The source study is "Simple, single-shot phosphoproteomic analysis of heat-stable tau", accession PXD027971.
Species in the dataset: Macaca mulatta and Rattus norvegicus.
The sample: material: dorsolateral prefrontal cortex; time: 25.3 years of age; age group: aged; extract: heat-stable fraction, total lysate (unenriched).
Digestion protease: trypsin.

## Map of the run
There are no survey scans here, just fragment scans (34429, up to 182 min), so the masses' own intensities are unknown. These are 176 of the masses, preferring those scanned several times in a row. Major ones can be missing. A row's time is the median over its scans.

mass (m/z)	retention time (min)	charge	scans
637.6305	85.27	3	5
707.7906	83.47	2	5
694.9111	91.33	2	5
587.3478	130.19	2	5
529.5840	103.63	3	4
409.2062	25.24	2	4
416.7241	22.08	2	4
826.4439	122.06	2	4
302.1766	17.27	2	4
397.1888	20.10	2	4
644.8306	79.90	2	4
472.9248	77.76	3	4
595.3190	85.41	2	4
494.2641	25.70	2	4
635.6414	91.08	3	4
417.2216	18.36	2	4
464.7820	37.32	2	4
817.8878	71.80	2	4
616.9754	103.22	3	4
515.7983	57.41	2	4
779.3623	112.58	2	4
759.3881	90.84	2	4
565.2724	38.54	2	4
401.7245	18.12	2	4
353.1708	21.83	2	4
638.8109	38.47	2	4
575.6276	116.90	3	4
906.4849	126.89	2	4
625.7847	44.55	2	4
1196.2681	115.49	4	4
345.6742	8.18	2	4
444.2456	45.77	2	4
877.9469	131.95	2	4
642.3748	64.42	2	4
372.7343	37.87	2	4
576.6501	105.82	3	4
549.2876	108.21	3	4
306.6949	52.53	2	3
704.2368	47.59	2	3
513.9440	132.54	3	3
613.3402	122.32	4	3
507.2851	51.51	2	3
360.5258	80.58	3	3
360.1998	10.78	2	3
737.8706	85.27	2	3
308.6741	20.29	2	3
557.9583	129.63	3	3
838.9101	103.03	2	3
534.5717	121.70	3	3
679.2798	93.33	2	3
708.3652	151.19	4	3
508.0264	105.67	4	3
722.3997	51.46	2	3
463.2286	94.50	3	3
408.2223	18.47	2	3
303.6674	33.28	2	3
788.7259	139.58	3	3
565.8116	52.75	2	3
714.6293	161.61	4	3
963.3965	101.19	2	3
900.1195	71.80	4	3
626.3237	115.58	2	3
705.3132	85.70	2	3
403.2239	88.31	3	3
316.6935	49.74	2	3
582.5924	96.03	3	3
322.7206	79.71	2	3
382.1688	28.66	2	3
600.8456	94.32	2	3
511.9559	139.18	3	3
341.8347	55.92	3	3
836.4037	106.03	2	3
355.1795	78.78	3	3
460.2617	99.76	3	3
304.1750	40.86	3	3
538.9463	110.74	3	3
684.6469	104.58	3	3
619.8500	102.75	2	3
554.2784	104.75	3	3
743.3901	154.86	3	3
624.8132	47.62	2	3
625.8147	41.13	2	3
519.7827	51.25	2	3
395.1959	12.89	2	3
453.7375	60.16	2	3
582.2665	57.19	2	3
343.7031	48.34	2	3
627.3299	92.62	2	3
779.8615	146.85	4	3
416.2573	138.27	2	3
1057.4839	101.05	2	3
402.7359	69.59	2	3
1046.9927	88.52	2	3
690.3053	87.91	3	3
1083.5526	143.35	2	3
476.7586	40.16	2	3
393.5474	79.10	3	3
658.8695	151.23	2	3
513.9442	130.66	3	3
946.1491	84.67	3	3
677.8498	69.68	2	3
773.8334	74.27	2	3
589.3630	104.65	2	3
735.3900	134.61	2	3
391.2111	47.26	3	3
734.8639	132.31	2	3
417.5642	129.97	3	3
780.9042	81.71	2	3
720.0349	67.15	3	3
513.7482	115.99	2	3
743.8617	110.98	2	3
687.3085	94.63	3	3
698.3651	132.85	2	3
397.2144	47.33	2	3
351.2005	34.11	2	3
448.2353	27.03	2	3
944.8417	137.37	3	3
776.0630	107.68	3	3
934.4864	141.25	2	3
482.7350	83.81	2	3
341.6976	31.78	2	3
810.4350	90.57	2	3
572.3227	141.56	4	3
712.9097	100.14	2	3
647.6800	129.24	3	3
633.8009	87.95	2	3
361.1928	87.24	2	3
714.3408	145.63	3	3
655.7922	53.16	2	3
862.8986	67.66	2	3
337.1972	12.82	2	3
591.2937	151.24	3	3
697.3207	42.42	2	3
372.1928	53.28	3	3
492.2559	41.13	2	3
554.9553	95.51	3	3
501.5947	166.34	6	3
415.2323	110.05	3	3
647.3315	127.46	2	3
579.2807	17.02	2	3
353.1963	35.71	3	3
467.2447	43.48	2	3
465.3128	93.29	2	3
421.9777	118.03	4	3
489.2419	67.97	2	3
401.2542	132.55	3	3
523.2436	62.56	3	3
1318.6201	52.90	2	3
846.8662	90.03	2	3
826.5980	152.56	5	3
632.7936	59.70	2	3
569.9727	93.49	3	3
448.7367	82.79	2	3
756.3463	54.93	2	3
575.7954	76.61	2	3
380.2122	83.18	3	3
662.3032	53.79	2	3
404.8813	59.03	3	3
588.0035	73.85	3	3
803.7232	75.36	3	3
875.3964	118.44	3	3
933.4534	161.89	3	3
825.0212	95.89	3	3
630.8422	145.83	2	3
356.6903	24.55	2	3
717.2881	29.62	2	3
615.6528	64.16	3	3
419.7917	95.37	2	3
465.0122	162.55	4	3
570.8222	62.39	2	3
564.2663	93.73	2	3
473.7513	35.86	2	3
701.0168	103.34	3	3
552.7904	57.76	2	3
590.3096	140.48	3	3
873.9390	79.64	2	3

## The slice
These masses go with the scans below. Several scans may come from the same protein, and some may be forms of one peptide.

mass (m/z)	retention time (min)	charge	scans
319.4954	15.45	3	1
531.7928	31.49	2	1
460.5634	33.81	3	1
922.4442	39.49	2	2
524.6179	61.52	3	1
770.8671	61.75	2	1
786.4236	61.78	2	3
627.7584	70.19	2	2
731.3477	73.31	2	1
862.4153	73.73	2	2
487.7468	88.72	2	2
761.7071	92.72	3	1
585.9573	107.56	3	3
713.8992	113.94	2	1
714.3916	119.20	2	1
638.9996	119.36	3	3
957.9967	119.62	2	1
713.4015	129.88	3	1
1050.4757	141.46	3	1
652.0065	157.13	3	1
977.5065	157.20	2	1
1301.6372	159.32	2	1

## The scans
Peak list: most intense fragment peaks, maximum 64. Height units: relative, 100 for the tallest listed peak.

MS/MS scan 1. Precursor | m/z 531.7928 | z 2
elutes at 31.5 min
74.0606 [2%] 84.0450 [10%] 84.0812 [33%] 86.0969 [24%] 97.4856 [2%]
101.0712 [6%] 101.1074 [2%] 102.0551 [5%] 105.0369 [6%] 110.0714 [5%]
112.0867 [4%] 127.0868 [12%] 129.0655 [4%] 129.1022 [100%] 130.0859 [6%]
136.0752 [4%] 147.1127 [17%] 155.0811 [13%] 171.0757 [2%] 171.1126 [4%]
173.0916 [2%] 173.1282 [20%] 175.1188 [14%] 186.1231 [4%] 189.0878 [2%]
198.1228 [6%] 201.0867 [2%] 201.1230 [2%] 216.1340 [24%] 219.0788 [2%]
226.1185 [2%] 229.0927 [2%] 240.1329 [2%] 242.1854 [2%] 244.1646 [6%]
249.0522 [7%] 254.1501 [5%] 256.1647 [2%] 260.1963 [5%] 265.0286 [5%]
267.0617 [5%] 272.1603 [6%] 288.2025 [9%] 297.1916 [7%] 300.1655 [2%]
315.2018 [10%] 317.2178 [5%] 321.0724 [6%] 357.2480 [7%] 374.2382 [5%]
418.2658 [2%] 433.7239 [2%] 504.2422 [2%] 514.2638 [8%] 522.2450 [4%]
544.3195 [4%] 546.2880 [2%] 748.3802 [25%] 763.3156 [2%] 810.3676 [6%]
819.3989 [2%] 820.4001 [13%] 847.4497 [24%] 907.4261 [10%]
Best candidate: SKVGSTENIK
Conf.: very strong
Protein: Microtubule-associated protein (MAP4, F7BEU8)
Fragment annotation: 147.1127 (y1) | 260.1963 (y2) | 374.2382 (y3) | 748.3802 (y7) | 847.4497 (y8) | 216.1340 (b2) | 315.2018 (b3) | 129.1022 (y1-H2O) | 130.0859 (y1-NH3) | 242.1854 (y2-H2O) | 198.1228 (b2-H2O) | 297.1916 (b3-H2O) | 74.0606 (immonium T) | 84.0450 (immonium E-H2O) | 84.0812 (immonium K-NH3) | 86.0969 (immonium L/I) | 101.1074 (immonium K) | 102.0551 (immonium E)

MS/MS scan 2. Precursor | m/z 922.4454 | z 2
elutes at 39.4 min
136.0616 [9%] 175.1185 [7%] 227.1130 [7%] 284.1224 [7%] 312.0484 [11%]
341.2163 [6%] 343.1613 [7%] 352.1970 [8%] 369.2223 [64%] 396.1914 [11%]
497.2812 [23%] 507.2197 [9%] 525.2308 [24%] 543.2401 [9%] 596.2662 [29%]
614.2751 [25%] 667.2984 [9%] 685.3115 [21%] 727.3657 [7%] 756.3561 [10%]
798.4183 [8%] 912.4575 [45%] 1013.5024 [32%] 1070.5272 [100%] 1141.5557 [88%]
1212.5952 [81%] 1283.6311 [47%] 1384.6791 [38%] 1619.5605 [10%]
Best candidate: EATGTTAAAGTGGATEQPPR
Conf.: very strong
Protein: Spliceosome associated factor 1, recruiter of U4/U6.U5 tri-snRNP (SART1, H9G1L4)
Fragment annotation: 175.1185 (y1) | 369.2223 (y3) | 497.2812 (y4) | 727.3657 (y6) | 798.4183 (y7) | 912.4575 (y9) | 1013.5024 (y10) | 1070.5272 (y11) | 1141.5557 (y12) | 1212.5952 (y13) | 1283.6311 (y14) | 1384.6791 (y15) | 352.1970 (y3-NH3) | 284.1224 (b3-H2O) | 543.2401 (b6-H2O) | 614.2751 (b7-H2O) | 685.3115 (b8-H2O) | 756.3561 (b9-H2O)

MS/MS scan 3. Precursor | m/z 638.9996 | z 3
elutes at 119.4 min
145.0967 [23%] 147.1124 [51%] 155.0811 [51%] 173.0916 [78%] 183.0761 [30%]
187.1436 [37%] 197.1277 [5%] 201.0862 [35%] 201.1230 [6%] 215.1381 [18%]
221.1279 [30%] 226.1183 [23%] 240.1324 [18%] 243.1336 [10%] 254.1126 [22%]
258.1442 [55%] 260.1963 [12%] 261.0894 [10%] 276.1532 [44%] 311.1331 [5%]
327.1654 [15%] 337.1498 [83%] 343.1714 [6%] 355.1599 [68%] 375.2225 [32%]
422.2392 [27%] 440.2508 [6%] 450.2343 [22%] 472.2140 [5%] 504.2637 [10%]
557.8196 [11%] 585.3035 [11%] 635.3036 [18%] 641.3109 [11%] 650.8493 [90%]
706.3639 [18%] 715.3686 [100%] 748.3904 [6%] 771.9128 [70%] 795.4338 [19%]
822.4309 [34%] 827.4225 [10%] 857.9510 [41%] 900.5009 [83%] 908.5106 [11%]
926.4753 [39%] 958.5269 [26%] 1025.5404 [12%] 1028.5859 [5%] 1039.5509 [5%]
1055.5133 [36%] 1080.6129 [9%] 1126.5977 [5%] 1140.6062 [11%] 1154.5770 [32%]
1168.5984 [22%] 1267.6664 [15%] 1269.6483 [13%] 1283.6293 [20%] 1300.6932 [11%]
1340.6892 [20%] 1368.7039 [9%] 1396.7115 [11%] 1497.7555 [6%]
Best candidate: EAATLEGERPLLMEVEK
Conf.: very strong
Protein: Heparin binding growth factor (HDGF, H9EWD6)
Fragment annotation: 147.1124 (y1) | 276.1532 (y2) | 375.2225 (y3) | 504.2637 (y4) | 635.3036 (y5) | 748.3904 (y6) | 958.5269 (y8) | 557.8196 (y9^2+) | 1300.6932 (y11) | 650.8493 (y11^2+) | 715.3686 (y12^2+) | 771.9128 (y13^2+) | 822.4309 (y14^2+) | 857.9510 (y15^2+) | 201.0862 (b2) | 706.3639 (b13^2+) | 258.1442 (y2-H2O) | 422.2392 (y7-H2O^2+) | 183.0761 (b2-H2O) | 254.1126 (b3-H2O) | 355.1599 (b4-H2O) | 173.0916 (a2) | 187.1436 (int(TL-CO)) | 197.1277 (int(TL-H2O)) | 215.1381 (int(TL)) | 243.1336 (int(LE)) | 261.0894 (int(ME)) | 343.1714 (int(GER)) | 472.2140 (int(EGER))

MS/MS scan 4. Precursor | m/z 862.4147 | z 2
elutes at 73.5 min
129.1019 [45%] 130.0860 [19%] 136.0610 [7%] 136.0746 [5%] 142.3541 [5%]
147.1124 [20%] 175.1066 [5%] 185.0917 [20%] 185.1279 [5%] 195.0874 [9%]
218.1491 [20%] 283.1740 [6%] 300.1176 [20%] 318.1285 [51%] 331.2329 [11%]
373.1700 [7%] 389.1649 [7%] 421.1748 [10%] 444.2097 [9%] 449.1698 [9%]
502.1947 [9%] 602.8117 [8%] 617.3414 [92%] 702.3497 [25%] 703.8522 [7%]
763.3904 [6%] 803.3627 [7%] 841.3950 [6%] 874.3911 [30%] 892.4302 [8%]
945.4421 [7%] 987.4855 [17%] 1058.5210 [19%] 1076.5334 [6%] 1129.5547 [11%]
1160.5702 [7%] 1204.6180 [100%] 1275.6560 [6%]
Best candidate: TTDMAPSKETEMALAK
Conf.: very strong
Protein: Microtubule-associated protein (MAP4, F7BEU8)
Fragment annotation: 147.1124 (y1) | 218.1491 (y2) | 331.2329 (y3) | 1204.6180 (y11) | 602.8117 (y11^2+) | 1275.6560 (y12) | 703.8522 (y13^2+) | 318.1285 (b3) | 449.1698 (b4) | 129.1019 (y1-H2O) | 130.0860 (y1-NH3) | 185.0917 (b2-H2O) | 300.1176 (b3-H2O) | 502.1947 (b5-H2O) | 175.1066 (a2) | 421.1748 (a4) | 185.1279 (int(AL))

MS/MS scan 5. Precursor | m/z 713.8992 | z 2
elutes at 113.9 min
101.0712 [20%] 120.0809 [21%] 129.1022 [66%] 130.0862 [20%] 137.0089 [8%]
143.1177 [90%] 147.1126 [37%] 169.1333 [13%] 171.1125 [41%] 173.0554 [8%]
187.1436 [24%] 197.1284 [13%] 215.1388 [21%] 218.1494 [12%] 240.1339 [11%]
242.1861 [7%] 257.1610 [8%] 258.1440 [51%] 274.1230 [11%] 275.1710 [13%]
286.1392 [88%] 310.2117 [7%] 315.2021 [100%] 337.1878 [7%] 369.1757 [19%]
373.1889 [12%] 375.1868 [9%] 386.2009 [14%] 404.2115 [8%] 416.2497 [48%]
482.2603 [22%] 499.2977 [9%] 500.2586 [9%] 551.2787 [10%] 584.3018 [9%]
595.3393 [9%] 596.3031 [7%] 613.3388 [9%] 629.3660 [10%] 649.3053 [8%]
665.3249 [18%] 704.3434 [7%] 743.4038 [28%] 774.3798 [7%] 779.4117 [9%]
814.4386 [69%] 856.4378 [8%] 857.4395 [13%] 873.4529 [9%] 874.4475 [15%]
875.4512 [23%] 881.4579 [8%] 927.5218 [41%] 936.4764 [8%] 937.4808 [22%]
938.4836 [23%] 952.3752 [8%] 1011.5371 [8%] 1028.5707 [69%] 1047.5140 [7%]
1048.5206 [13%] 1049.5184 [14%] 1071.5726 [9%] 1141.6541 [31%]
Best candidate: DGILTLANNVTPAK
Conf.: very strong
Protein: Microtubule-associated protein (MAP4, F7BEU8)
Fragment annotation: 147.1126 (y1) | 218.1494 (y2) | 315.2021 (y3) | 416.2497 (y4) | 629.3660 (y6) | 743.4038 (y7) | 814.4386 (y8) | 927.5218 (y9) | 1028.5707 (y10) | 1141.6541 (y11) | 173.0554 (b2) | 286.1392 (b3) | 1011.5371 (b10) | 129.1022 (y1-H2O) | 130.0862 (y1-NH3) | 482.2603 (b5-H2O) | 595.3393 (b6-H2O) | 258.1440 (a3) | 143.1177 (int(GI-CO)) | 171.1125 (int(GI)) | 187.1436 (int(LT-CO)) | 197.1284 (int(LT-H2O)) | 215.1388 (int(LT))

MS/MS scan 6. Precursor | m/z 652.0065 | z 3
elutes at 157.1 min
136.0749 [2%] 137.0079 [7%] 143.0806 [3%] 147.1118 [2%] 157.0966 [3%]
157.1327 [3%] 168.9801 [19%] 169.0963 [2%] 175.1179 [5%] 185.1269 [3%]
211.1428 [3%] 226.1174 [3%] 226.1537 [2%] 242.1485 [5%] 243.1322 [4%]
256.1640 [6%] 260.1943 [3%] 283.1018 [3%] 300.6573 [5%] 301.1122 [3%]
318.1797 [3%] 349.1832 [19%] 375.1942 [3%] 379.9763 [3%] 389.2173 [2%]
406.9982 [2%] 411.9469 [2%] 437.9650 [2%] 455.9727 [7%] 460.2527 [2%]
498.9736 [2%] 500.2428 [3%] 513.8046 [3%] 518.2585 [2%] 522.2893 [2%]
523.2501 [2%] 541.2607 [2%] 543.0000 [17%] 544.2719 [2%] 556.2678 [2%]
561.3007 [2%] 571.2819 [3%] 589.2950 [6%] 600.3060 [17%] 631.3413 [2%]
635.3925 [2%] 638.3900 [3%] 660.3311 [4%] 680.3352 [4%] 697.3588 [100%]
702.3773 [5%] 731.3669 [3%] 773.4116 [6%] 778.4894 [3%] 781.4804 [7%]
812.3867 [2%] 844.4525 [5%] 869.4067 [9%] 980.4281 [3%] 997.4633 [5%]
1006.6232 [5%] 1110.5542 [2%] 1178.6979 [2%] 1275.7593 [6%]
Best candidate: AALEGFLAALQGDPPQAER
Conf.: very strong
Protein: Amyloid beta precursor like protein 1 (APLP1, I2CTB2)
Fragment annotation: 175.1179 (y1) | 375.1942 (y3) | 600.3060 (y5) | 300.6573 (y5^2+) | 697.3588 (y6) | 349.1832 (y6^2+) | 812.3867 (y7) | 869.4067 (y8) | 997.4633 (y9) | 1110.5542 (y10) | 143.0806 (b2) | 256.1640 (b3) | 589.2950 (b6) | 702.3773 (b7) | 773.4116 (b8) | 844.4525 (b9) | 680.3352 (y6-NH3) | 571.2819 (b6-H2O) | 561.3007 (a6) | 157.1327 (int(AL-CO)) | 185.1269 (int(AL)) | 226.1174 (int(PQ)) | 242.1485 (int(LQ)) | 243.1322 (int(LE)) | 301.1122 (int(QGD)) | 318.1797 (int(GFL)) | 389.2173 (int(GFLA)) | 523.2501 (int(PPQAE))

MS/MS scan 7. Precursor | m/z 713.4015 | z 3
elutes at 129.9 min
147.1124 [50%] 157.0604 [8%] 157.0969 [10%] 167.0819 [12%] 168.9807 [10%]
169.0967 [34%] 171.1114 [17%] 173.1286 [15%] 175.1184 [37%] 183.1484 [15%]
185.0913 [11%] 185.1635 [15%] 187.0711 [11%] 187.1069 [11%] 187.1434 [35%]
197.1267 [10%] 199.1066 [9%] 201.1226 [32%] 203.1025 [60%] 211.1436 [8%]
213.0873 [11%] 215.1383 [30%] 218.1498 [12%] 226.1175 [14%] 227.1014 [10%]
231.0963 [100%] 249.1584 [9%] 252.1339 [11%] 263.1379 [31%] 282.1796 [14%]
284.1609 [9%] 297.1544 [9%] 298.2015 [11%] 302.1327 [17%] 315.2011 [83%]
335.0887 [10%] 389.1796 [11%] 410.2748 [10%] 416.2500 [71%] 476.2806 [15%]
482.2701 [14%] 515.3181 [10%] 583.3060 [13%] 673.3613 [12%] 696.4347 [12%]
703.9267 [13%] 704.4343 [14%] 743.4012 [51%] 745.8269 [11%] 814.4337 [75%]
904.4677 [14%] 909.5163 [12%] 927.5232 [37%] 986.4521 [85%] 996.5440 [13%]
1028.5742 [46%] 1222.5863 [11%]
Best candidate: TEAPLAKDGILTLANNVTPAK picked at isotope +1
Conf.: very strong
Protein: Microtubule-associated protein (MAP4, F7BEU8)
Fragment annotation: 147.1124 (y1) | 218.1498 (y2) | 315.2011 (y3) | 416.2500 (y4) | 515.3181 (y5) | 743.4012 (y7) | 814.4337 (y8) | 927.5232 (y9) | 1028.5742 (y10) | 231.0963 (b2) | 302.1327 (b3) | 583.3060 (b6) | 996.5440 (b10) | 201.1226 (y2-NH3) | 249.1584 (y5-H2O^2+) | 909.5163 (y9-H2O) | 213.0873 (b2-H2O) | 203.1025 (a2) | 169.0967 (int(AP)) | 171.1114 (int(GI)) | 183.1484 (int(PL-CO)) | 187.1434 (int(LT-CO)) | 197.1267 (int(LT-H2O)) | 199.1066 (int(TP)) | 211.1436 (int(PL)) | 215.1383 (int(LT)) | 282.1796 (int(APL)) | 410.2748 (int(PLAK))

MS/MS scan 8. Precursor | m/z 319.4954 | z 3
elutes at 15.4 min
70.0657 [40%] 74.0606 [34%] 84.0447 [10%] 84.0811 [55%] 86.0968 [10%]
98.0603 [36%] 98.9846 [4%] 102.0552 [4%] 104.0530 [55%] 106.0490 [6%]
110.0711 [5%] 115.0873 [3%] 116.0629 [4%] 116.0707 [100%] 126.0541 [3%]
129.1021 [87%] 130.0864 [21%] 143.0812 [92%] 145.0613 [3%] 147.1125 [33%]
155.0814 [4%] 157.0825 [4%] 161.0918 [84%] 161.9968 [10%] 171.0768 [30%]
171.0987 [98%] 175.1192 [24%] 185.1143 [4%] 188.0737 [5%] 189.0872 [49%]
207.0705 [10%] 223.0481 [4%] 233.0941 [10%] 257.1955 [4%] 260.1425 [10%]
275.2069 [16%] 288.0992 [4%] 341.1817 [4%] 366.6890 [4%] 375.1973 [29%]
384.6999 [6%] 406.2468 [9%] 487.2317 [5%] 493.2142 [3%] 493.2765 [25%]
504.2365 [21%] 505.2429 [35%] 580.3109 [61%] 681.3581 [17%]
Best candidate: STSTSSMKK
Conf.: very strong
Protein: Microtubule-associated protein (MAP4, F7BEU8)
Fragment annotation: 147.1125 (y1) | 74.0606 (y1^2+) | 275.2069 (y2) | 406.2468 (y3) | 493.2765 (y4) | 580.3109 (y5) | 681.3581 (y6) | 341.1817 (y6^2+) | 384.6999 (y7^2+) | 189.0872 (b2) | 129.1021 (y1-H2O) | 130.0864 (y1-NH3) | 257.1955 (y2-H2O) | 171.0768 (b2-H2O) | 161.0918 (a2) | 84.0811 (immonium K-NH3) | 104.0530 (immonium M)

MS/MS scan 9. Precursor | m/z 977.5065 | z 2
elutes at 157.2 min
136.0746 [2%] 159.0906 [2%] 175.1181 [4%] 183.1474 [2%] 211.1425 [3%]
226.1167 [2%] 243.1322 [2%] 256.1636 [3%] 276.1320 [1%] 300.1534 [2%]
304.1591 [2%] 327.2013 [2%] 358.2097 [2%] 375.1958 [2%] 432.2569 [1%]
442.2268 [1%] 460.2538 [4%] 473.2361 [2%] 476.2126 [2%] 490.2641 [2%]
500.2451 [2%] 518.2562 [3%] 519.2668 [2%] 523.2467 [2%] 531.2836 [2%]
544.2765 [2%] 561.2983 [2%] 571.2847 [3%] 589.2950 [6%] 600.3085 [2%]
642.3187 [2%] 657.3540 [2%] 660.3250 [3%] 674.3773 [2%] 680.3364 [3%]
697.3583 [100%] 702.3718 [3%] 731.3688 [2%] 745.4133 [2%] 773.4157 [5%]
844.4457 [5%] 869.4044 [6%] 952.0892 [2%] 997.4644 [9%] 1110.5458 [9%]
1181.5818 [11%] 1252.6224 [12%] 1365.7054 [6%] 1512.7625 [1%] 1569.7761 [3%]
Same neutral mass as scan 6, in a different charge state and at about the same time. Recurring here: that scan's b9, y1, y3, y5, y6, y8, y9 and y10.
Best candidate: AALEGFLAALQGDPPQAER
Conf.: very strong
Protein: Amyloid beta precursor like protein 1 (APLP1, I2CTB2)
Fragment annotation: 175.1181 (y1) | 304.1591 (y2) | 375.1958 (y3) | 600.3085 (y5) | 697.3583 (y6) | 869.4044 (y8) | 997.4644 (y9) | 1110.5458 (y10) | 1181.5818 (y11) | 1252.6224 (y12) | 1365.7054 (y13) | 1512.7625 (y14) | 1569.7761 (y15) | 256.1636 (b3) | 442.2268 (b5) | 589.2950 (b6) | 702.3718 (b7) | 773.4157 (b8) | 844.4457 (b9) | 680.3364 (y6-NH3) | 571.2847 (b6-H2O) | 561.2983 (a6) | 226.1167 (int(PQ)) | 243.1322 (int(LE)) | 300.1534 (int(LEG)) | 523.2467 (int(PPQAE))

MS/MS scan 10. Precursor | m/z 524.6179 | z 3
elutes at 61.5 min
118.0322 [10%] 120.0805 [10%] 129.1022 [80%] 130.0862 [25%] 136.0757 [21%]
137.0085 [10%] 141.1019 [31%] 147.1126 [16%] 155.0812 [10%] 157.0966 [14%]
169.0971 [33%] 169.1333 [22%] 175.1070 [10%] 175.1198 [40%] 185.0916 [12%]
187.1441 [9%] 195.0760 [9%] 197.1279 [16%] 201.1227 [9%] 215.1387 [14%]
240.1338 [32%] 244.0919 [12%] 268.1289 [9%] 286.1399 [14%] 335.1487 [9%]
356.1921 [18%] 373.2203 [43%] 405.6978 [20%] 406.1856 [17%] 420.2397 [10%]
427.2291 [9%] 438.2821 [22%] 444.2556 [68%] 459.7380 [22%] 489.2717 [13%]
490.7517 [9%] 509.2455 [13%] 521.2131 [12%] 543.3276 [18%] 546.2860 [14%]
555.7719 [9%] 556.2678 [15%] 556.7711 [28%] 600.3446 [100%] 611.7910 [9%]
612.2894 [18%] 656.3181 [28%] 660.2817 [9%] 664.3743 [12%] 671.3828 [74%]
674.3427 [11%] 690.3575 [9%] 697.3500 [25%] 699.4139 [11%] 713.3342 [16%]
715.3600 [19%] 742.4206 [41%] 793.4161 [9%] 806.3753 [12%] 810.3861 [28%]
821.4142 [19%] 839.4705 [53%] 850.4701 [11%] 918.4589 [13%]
Best candidate: TTTLSGTAPAAGVAPTR
Conf.: very strong
Protein: Microtubule-associated protein (MAP4, F7BEU8)
Fragment annotation: 175.1198 (y1) | 373.2203 (y3) | 444.2556 (y4) | 543.3276 (y5) | 600.3446 (y6) | 671.3828 (y7) | 742.4206 (y8) | 839.4705 (y9) | 420.2397 (y9^2+) | 356.1921 (y3-NH3) | 427.2291 (y4-NH3) | 185.0916 (b2-H2O) | 286.1399 (b3-H2O) | 715.3600 (b8-H2O) | 175.1070 (a2) | 240.1338 (int(APA))

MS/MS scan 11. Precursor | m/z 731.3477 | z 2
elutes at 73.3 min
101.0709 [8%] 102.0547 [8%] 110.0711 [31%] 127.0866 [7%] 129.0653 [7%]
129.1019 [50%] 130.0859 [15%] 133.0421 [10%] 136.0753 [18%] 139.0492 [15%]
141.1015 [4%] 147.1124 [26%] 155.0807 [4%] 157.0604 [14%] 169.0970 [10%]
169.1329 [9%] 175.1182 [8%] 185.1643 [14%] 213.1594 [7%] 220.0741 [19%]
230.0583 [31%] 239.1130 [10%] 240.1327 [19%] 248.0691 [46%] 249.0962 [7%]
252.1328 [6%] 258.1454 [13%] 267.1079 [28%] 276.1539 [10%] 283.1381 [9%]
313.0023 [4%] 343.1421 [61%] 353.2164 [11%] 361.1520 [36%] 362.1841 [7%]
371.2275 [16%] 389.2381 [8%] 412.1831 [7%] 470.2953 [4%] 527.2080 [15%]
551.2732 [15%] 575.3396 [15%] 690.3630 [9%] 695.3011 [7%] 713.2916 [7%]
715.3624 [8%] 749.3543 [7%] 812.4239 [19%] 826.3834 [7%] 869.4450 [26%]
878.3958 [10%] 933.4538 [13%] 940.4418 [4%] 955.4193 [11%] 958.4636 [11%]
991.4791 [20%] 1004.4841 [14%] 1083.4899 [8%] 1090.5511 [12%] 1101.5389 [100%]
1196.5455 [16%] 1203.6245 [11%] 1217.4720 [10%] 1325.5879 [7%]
Best candidate: C[+57.0215]SLPANEDSVLEK
Conf.: very strong
Protein: Microtubule-associated protein (MAP4, F7BEU8)
Fragment annotation: 147.1124 (y1) | 276.1539 (y2) | 389.2381 (y3) | 575.3396 (y5) | 690.3630 (y6) | 933.4538 (y8) | 1004.4841 (y9) | 1101.5389 (y10) | 551.2732 (y10^2+) | 248.0691 (b2) | 361.1520 (b3) | 129.1019 (y1-H2O) | 130.0859 (y1-NH3) | 258.1454 (y2-H2O) | 371.2275 (y3-H2O) | 470.2953 (y4-H2O) | 230.0583 (b2-H2O) | 343.1421 (b3-H2O) | 133.0421 (a1) | 220.0741 (a2) | 141.1015 (int(PA-CO)) | 169.0970 (int(PA)) | 185.1643 (int(VL-CO)) | 213.1594 (int(VL)) | 283.1381 (int(PAN)) | 412.1831 (int(PANE)) | 527.2080 (int(PANED)) | 102.0547 (immonium E)

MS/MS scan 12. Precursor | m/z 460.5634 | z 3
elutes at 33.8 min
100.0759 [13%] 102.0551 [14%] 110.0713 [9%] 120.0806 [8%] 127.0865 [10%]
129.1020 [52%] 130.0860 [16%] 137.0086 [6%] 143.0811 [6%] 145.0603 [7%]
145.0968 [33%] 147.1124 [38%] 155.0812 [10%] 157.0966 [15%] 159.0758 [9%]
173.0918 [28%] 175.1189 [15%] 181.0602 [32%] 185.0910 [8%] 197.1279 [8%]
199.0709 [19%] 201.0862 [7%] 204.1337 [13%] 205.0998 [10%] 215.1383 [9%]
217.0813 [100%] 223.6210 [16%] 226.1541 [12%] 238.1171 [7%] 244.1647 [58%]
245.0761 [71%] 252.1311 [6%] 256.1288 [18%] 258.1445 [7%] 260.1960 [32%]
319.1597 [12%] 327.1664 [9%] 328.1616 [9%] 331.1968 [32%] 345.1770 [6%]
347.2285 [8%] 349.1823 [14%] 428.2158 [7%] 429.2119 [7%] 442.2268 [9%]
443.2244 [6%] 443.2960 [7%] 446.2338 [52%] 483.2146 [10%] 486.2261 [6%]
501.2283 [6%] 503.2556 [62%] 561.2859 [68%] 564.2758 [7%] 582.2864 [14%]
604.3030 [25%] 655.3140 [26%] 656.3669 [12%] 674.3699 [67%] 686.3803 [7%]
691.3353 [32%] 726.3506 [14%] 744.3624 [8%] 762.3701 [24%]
Best candidate: ATTASSVASTGPSSR
Conf.: very strong
Protein: Microtubule-associated protein (MAP4, F7BEU8)
Fragment annotation: 175.1189 (y1) | 349.1823 (y3) | 446.2338 (y4) | 223.6210 (y4^2+) | 503.2556 (y5) | 252.1311 (y5^2+) | 604.3030 (y6) | 691.3353 (y7) | 762.3701 (y8) | 173.0918 (b2) | 345.1770 (b4) | 429.2119 (y4-NH3) | 486.2261 (y5-NH3) | 744.3624 (y8-H2O) | 155.0812 (b2-H2O) | 256.1288 (b3-H2O) | 327.1664 (b4-H2O) | 501.2283 (b6-H2O) | 145.0968 (a2) | 258.1445 (int(SVA))

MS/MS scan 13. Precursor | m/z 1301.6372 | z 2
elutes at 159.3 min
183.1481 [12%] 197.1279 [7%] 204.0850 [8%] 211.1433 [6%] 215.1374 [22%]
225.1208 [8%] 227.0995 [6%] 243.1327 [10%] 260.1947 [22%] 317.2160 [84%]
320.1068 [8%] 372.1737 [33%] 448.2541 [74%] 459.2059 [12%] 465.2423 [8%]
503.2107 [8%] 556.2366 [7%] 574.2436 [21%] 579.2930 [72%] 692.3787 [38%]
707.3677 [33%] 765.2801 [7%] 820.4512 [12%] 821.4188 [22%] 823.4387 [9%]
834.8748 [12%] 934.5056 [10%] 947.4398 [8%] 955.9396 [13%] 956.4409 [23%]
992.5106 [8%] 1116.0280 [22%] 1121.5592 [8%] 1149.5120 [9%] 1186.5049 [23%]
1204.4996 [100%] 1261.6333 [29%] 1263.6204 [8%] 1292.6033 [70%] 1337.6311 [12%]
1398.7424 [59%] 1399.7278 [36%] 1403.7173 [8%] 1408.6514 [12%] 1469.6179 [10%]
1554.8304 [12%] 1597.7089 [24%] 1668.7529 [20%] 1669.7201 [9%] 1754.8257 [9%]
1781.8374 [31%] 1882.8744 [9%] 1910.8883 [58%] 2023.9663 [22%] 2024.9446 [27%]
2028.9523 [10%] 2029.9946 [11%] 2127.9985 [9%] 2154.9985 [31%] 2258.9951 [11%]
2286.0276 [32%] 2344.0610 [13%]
Best candidate: EIEMASEEERPPAQALEIMMGLK
Conf.: very strong
Protein: Microtubule-associated protein (MAP4, F7BEU8)
Fragment annotation: 260.1947 (y2) | 317.2160 (y3) | 448.2541 (y4) | 579.2930 (y5) | 692.3787 (y6) | 821.4188 (y7) | 934.5056 (y8) | 1398.7424 (y13) | 1554.8304 (y14) | 1116.0280 (y20^2+) | 243.1327 (b2) | 372.1737 (b3) | 503.2107 (b4) | 574.2436 (b5) | 1204.4996 (b10) | 1469.6179 (b13) | 1597.7089 (b14) | 1668.7529 (b15) | 834.8748 (b15^2+) | 1781.8374 (b16) | 1910.8883 (b17) | 955.9396 (b17^2+) | 2023.9663 (b18) | 2154.9985 (b19) | 2286.0276 (b20) | 225.1208 (b2-H2O) | 556.2366 (b5-H2O) | 1186.5049 (b10-H2O) | 947.4398 (b17-NH3^2+) | 215.1374 (a2) | 1882.8744 (a17) | 1292.6033 (precursor-H2O^2+) | 320.1068 (int(MMG)) | 465.2423 (int(PPAQA)) | 956.4409 (b17^2+ isotope)

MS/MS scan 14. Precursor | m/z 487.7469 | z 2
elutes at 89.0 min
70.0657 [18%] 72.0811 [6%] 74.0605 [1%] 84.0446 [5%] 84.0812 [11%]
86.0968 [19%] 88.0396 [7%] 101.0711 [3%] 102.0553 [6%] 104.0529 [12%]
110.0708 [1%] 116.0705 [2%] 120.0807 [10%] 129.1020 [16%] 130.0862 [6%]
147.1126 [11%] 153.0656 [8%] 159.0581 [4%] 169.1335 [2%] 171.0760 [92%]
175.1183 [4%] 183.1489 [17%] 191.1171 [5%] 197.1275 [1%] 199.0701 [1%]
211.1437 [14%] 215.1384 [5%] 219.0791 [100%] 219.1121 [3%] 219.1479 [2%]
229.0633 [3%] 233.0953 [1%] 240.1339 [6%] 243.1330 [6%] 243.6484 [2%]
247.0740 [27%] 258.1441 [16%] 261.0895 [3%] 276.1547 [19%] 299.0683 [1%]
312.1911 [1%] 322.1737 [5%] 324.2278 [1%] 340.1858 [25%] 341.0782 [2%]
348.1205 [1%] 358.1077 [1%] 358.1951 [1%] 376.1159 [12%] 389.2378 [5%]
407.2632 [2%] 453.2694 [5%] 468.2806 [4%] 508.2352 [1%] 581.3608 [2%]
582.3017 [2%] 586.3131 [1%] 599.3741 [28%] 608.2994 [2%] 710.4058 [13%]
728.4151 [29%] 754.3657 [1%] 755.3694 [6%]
Best candidate: DMELPIEK
Conf.: very strong
Protein: Microtubule-associated protein (MAP4, F7BEU8)
Fragment annotation: 147.1126 (y1) | 276.1547 (y2) | 389.2378 (y3) | 243.6484 (y4^2+) | 599.3741 (y5) | 728.4151 (y6) | 247.0740 (b2) | 376.1159 (b3) | 129.1020 (y1-H2O) | 130.0862 (y1-NH3) | 258.1441 (y2-H2O) | 468.2806 (y4-H2O) | 581.3608 (y5-H2O) | 710.4058 (y6-H2O) | 229.0633 (b2-H2O) | 358.1077 (b3-H2O) | 88.0396 (a1) | 219.0791 (a2) | 348.1205 (a3) | 183.1489 (int(LP-CO)) | 211.1437 (int(LP)) | 215.1384 (int(EL-CO)) | 233.0953 (int(ME-CO)) | 243.1330 (int(EL)) | 261.0895 (int(ME)) | 322.1737 (int(ELP-H2O)) | 324.2278 (int(LPI)) | 340.1858 (int(ELP)) | 453.2694 (int(ELPI)) | 70.0657 (immonium P) | 84.0446 (immonium E-H2O) | 84.0812 (immonium K-NH3) | 86.0968 (immonium L/I) | 102.0553 (immonium E) | 104.0529 (immonium M)

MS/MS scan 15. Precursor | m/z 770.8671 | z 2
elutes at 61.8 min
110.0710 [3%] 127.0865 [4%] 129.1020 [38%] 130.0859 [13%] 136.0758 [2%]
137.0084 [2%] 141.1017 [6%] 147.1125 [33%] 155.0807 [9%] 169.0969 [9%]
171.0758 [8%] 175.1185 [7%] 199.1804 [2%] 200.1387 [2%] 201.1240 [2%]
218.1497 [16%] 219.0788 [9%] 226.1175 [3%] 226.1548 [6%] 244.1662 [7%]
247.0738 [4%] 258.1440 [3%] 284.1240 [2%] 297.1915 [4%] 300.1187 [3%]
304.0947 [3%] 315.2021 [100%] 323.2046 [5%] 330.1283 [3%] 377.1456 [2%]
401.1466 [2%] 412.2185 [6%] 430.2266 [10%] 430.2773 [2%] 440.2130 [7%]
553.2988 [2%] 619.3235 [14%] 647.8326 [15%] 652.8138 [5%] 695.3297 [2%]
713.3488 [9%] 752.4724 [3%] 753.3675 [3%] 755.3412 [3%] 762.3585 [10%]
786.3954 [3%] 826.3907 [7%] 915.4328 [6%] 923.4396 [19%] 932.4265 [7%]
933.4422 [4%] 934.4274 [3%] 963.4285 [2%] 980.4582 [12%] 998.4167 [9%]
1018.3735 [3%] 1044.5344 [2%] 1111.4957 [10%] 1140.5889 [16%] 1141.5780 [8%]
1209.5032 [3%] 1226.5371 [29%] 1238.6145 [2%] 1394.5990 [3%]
Best candidate: DMGPPKENEIDPAK
Conf.: very strong
Protein: Microtubule-associated protein (MAP4, F7BEU8)
Fragment annotation: 147.1125 (y1) | 218.1497 (y2) | 315.2021 (y3) | 430.2266 (y4) | 786.3954 (y7) | 915.4328 (y8) | 1140.5889 (y10) | 619.3235 (y11^2+) | 647.8326 (y12^2+) | 713.3488 (y13^2+) | 247.0738 (b2) | 304.0947 (b3) | 401.1466 (b4) | 755.3412 (b7) | 998.4167 (b9) | 1111.4957 (b10) | 1226.5371 (b11) | 1394.5990 (b13) | 129.1020 (y1-H2O) | 130.0859 (y1-NH3) | 200.1387 (y2-H2O) | 201.1240 (y2-NH3) | 297.1915 (y3-H2O) | 412.2185 (y4-H2O) | 1209.5032 (b11-NH3) | 219.0788 (a2) | 762.3585 (precursor-NH3^2+) | 127.0865 (int(GP-CO)) | 141.1017 (int(PA-CO)) | 155.0807 (int(GP)) | 169.0969 (int(PA)) | 226.1548 (int(PK)) | 258.1440 (int(KE)) | 284.1240 (int(DPA)) | 323.2046 (int(PPK)) | 695.3297 (int(PPKENE))

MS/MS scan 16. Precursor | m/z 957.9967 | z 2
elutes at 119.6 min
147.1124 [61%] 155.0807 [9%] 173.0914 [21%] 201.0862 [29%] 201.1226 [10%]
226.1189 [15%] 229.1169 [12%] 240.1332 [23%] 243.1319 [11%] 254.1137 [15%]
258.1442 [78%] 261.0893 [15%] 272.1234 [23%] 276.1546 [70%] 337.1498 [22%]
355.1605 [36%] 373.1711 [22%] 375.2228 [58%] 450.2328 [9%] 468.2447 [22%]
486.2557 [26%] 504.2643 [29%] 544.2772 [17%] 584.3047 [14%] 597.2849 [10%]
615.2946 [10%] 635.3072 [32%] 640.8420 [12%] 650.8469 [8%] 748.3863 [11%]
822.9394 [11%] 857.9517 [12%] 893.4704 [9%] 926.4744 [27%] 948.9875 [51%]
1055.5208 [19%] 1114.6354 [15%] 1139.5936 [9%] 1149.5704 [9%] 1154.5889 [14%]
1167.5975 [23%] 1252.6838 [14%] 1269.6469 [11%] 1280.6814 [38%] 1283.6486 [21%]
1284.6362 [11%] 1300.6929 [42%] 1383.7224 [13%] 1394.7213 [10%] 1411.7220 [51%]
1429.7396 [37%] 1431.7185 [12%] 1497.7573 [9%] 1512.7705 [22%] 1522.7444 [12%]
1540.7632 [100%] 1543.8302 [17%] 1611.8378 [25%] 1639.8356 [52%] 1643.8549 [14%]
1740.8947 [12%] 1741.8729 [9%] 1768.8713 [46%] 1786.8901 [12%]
Same neutral mass as scan 3, at another charge and at about the same time. Shared peaks include scan 3's y2, y3, y4, y5, y6, y11, y11^2+ and y15^2+.
Best candidate: EAATLEGERPLLMEVEK
Conf.: very strong
Protein: Heparin binding growth factor (HDGF, H9EWD6)
Fragment annotation: 147.1124 (y1) | 276.1546 (y2) | 375.2228 (y3) | 504.2643 (y4) | 635.3072 (y5) | 748.3863 (y6) | 1114.6354 (y9) | 1300.6929 (y11) | 650.8469 (y11^2+) | 1429.7396 (y12) | 1643.8549 (y14) | 857.9517 (y15^2+) | 893.4704 (y16^2+) | 201.0862 (b2) | 272.1234 (b3) | 373.1711 (b4) | 486.2557 (b5) | 615.2946 (b6) | 1167.5975 (b11) | 584.3047 (b11^2+) | 1280.6814 (b12) | 640.8420 (b12^2+) | 1411.7220 (b13) | 1540.7632 (b14) | 1639.8356 (b15) | 1768.8713 (b16) | 258.1442 (y2-H2O) | 1283.6486 (y11-NH3) | 254.1137 (b3-H2O) | 355.1605 (b4-H2O) | 468.2447 (b5-H2O) | 597.2849 (b6-H2O) | 1522.7444 (b14-H2O) | 173.0914 (a2) | 1252.6838 (a12) | 1383.7224 (a13) | 1512.7705 (a14) | 1611.8378 (a15) | 948.9875 (precursor-H2O^2+) | 201.1226 (int(EV-CO)) | 229.1169 (int(EV)) | 243.1319 (int(LE)) | 261.0893 (int(ME))

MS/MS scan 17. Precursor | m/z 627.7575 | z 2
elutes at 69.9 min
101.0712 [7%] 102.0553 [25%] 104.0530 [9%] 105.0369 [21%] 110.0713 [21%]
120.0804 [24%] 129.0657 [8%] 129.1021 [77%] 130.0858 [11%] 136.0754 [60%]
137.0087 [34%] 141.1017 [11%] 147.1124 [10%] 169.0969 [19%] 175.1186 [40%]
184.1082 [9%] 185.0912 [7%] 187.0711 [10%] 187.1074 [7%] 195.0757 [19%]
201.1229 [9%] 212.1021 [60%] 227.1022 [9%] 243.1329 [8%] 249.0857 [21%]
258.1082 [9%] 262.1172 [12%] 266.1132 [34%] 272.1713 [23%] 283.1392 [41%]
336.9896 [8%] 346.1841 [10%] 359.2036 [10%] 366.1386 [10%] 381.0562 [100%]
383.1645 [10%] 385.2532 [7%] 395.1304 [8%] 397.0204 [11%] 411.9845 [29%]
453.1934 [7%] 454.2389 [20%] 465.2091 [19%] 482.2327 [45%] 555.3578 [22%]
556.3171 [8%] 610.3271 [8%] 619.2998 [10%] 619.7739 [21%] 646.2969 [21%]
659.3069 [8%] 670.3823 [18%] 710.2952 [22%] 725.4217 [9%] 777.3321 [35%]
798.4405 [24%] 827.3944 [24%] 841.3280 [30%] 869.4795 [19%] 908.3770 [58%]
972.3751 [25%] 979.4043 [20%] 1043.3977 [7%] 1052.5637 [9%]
Best candidate: NPAMMQEM[+15.9949]MR
Conf.: weak
Runners-up: NPAMMQEMM[+15.9949]R (weak)
Too few site-determining ions to place the modification firmly.
Protein: Ubiquilin 1 (UBQLN1, G7NGE8)
Fragment annotation (best match): 175.1186 (y1) | 453.1934 (y3) | 710.2952 (y5) | 841.3280 (y6) | 972.3751 (y7) | 212.1021 (b2) | 283.1392 (b3) | 646.2969 (y5-CH4SO) | 777.3321 (y6-CH4SO) | 908.3770 (y7-CH4SO) | 195.0757 (b2-NH3) | 266.1132 (b3-NH3) | 184.1082 (a2) | 101.0712 (immonium Q) | 102.0553 (immonium E) | 104.0530 (immonium M)

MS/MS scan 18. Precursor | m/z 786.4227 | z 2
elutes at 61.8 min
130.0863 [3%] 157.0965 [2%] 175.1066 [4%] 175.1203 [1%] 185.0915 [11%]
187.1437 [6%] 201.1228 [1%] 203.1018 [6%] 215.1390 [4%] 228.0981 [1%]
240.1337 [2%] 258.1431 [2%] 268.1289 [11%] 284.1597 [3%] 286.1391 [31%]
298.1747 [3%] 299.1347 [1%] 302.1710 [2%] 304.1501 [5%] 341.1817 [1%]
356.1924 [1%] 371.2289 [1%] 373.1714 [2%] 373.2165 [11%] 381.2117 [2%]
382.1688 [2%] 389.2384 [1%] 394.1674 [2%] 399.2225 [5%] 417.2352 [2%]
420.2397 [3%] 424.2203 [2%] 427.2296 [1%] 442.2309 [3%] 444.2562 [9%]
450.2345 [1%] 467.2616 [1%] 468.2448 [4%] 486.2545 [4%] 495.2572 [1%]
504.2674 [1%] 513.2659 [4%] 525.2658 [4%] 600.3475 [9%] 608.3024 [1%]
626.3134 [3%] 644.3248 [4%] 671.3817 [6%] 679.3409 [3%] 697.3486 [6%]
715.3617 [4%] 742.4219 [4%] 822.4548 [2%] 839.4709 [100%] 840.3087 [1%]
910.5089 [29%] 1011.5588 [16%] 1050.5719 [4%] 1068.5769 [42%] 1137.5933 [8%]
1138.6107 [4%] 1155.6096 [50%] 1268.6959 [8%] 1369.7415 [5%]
The same neutral mass as scan 10, at another charge and at about the same time. Recurring here: that scan's y1, y3, y4, y6, y7, y8, y9 and y9^2+.
Best candidate: TTTLSGTAPAAGVAPTR
Conf.: very strong
Protein: Microtubule-associated protein (MAP4, F7BEU8)
Fragment annotation: 175.1203 (y1) | 373.2165 (y3) | 444.2562 (y4) | 600.3475 (y6) | 671.3817 (y7) | 742.4219 (y8) | 839.4709 (y9) | 420.2397 (y9^2+) | 910.5089 (y10) | 1011.5588 (y11) | 1068.5769 (y12) | 1155.6096 (y13) | 1268.6959 (y14) | 1369.7415 (y15) | 203.1018 (b2) | 304.1501 (b3) | 417.2352 (b4) | 504.2674 (b5) | 356.1924 (y3-NH3) | 427.2296 (y4-NH3) | 822.4548 (y9-NH3) | 1050.5719 (y12-H2O) | 1137.5933 (y13-H2O) | 185.0915 (b2-H2O) | 286.1391 (b3-H2O) | 399.2225 (b4-H2O) | 486.2545 (b5-H2O) | 644.3248 (b7-H2O) | 715.3617 (b8-H2O) | 175.1066 (a2) | 389.2384 (a4) | 157.0965 (int(GV)) | 187.1437 (int(TL-CO)) | 201.1228 (int(LS)) | 215.1390 (int(TL)) | 240.1337 (int(APA)) | 258.1431 (int(LSG)) | 284.1597 (int(TLS-H2O)) | 302.1710 (int(TLS)) | 341.1817 (int(TAPA)) | 467.2616 (int(PAAGVA))

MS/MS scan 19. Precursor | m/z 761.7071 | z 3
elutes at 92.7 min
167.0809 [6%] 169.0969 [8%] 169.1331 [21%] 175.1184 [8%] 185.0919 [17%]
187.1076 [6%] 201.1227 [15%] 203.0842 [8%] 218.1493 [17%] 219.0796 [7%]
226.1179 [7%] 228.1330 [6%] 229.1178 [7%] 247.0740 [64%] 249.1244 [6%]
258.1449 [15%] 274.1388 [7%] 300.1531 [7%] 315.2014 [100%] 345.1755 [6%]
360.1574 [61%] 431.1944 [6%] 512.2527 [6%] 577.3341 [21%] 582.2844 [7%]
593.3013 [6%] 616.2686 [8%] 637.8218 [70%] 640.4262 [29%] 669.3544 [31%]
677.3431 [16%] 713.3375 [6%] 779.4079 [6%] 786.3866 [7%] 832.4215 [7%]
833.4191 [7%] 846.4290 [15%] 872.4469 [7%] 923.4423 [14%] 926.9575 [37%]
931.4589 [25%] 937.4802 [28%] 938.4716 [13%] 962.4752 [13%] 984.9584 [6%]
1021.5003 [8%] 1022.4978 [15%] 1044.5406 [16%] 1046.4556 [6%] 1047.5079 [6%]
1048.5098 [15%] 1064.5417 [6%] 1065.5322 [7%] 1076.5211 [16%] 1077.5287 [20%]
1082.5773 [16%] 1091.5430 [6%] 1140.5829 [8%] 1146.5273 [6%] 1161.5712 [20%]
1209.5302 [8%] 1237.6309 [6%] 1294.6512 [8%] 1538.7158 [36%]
Relative to scan 15, this peptide measures about 742.38 Da heavier. Recurring here: scan 15's y2, y3, y7 and y10. Moved by the same mass: that scan's b3 to 1046.4556 (b10 here).
Best candidate: MDLAPSKDMGPPKENEIDPAK
Conf.: very strong
Protein: Microtubule-associated protein (MAP4, F7BEU8)
Fragment annotation: 218.1493 (y2) | 315.2014 (y3) | 786.3866 (y7) | 1140.5829 (y10) | 1237.6309 (y11) | 1294.6512 (y12) | 926.9575 (y17^2+) | 962.4752 (y18^2+) | 1076.5211 (y20^2+) | 247.0740 (b2) | 360.1574 (b3) | 431.1944 (b4) | 1046.4556 (b10) | 984.9584 (b18^2+) | 201.1227 (y2-NH3) | 219.0796 (a2) | 300.1531 (int(DLA))

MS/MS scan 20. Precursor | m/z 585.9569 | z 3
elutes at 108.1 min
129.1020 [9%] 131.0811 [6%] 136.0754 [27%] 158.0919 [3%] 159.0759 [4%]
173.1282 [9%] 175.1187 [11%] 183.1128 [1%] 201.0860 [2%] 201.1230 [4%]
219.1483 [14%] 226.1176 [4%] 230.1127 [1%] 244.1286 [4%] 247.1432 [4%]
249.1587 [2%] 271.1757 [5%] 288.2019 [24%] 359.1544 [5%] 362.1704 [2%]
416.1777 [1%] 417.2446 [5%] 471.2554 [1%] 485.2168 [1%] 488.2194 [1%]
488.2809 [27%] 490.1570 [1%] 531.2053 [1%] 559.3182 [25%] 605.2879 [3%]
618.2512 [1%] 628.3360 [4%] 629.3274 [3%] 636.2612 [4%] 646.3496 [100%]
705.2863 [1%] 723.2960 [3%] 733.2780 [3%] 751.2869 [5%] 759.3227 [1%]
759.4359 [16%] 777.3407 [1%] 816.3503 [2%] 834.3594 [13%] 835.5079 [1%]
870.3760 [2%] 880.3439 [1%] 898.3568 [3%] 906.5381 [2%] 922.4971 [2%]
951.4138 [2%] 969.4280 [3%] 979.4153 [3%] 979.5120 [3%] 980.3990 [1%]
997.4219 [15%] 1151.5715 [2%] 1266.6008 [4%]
Best candidate: not identified

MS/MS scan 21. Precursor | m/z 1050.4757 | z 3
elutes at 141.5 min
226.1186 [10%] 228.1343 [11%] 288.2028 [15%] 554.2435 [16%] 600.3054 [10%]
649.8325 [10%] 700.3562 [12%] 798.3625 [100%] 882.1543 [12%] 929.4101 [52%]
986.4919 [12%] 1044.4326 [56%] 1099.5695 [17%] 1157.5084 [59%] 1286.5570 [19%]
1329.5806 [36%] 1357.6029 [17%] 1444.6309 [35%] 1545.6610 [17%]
Best candidate: LNNLC[+57.0215]LELYPAPRDSYDADGTLC[+57.0215]RS[+79.9663]R
Conf.: very weak
Runners-up: LNNLC[+57.0215]LELYPAPRDS[+79.9663]YDADGTLC[+57.0215]RSR (very weak); LNNLC[+57.0215]LELYPAPRDSYDADGT[+79.9663]LC[+57.0215]RSR (very weak)
Too few site-determining ions to place the modification firmly.
Protein: Uncharacterized protein (LOC715996, F6PT92), if the peptide is right
Fragment annotation (best match): 929.4101 (y7) | 1044.4326 (y8) | 228.1343 (b2)

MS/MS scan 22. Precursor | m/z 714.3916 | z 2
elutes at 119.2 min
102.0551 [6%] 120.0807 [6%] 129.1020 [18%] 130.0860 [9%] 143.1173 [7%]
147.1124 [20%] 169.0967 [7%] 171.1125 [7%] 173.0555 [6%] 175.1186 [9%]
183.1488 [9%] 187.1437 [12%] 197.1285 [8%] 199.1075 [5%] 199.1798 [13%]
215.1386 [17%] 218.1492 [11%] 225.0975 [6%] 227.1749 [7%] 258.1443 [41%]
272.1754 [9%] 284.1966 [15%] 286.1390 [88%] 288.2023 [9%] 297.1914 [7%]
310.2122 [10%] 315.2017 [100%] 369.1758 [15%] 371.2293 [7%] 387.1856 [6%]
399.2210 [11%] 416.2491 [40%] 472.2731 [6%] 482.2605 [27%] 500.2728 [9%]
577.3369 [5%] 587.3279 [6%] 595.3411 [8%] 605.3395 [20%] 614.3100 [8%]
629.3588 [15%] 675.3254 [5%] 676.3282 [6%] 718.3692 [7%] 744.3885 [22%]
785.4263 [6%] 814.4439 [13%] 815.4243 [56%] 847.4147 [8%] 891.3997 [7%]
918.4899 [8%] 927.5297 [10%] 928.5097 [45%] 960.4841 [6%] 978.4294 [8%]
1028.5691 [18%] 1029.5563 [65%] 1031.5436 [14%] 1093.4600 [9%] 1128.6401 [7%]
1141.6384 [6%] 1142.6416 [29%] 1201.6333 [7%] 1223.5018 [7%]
Relative to scan 5, this peptide measures about 0.98 Da heavier. Recurring here: that scan's b2, b3, y1, y2, y3, y4 and y6. Shifted by that mass: that scan's y7 to 744.3885, y8 to 815.4243, y9 to 928.5097, y10 to 1029.5563, y11 to 1142.6416.
Best candidate: DGILTLAN[+0.9840]NVTPAK
Conf.: strong
Protein: Microtubule-associated protein (MAP4, F7BEU8)
Fragment annotation: 147.1124 (y1) | 218.1492 (y2) | 315.2017 (y3) | 416.2491 (y4) | 629.3588 (y6) | 744.3885 (y7) | 815.4243 (y8) | 928.5097 (y9) | 1029.5563 (y10) | 1142.6416 (y11) | 173.0555 (b2) | 286.1390 (b3) | 399.2210 (b4) | 500.2728 (b5) | 129.1020 (y1-H2O) | 130.0860 (y1-NH3) | 297.1914 (y3-H2O) | 482.2605 (b5-H2O) | 595.3411 (b6-H2O) | 258.1443 (a3) | 371.2293 (a4) | 472.2731 (a5) | 143.1173 (int(GI-CO)) | 169.0967 (int(PA)) | 171.1125 (int(GI)) | 187.1437 (int(LT-CO)) | 197.1285 (int(LT-H2O)) | 199.1075 (int(TP)) | 199.1798 (int(IL-CO)) | 215.1386 (int(LT)) | 227.1749 (int(IL)) | 284.1966 (int(GIL))

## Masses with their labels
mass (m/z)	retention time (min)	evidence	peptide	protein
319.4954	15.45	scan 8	STSTSSMKK	MAP4
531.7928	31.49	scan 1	SKVGSTENIK	MAP4
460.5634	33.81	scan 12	ATTASSVASTGPSSR	MAP4
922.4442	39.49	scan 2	EATGTTAAAGTGGATEQPPR	SART1
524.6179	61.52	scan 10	TTTLSGTAPAAGVAPTR	MAP4
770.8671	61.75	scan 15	DMGPPKENEIDPAK	MAP4
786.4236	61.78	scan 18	TTTLSGTAPAAGVAPTR	MAP4
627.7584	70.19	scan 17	NPAMMQEM[+15.9949]MR (site uncertain)	UBQLN1
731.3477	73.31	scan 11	C[+57.0215]SLPANEDSVLEK	MAP4
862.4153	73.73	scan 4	TTDMAPSKETEMALAK	MAP4
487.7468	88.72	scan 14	DMELPIEK	MAP4
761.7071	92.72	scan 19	MDLAPSKDMGPPKENEIDPAK	MAP4
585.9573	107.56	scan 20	no label	-
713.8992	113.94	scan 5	DGILTLANNVTPAK	MAP4
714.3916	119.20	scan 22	DGILTLAN[+0.9840]NVTPAK	MAP4
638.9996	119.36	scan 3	EAATLEGERPLLMEVEK	HDGF
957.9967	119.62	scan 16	EAATLEGERPLLMEVEK	HDGF
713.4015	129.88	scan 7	TEAPLAKDGILTLANNVTPAK picked at isotope +1	MAP4
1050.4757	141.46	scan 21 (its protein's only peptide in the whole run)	LNNLC[+57.0215]LELYPAPRDSYDADGTLC[+57.0215]RS[+79.9663]R (only a guess)	Uncharacterized protein (F6PT92), if the peptide is right (rests on one peptide)
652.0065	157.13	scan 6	AALEGFLAALQGDPPQAER	APLP1
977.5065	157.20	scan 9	AALEGFLAALQGDPPQAER	APLP1
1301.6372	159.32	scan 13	EIEMASEEERPPAQALEIMMGLK	MAP4

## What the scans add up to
- Scans 1, 4, 5, 7, 8, 10, 11, 12, 13, 14, 15, 18, 19 and 22: 12 peptides of Microtubule-associated protein (MAP4, F7BEU8). These scans cover residues 233-271, 314-321, 371-391, 537-557, 618-630, 1938-1952, 1991-2016 and 2065-2074 of its 2279 residues.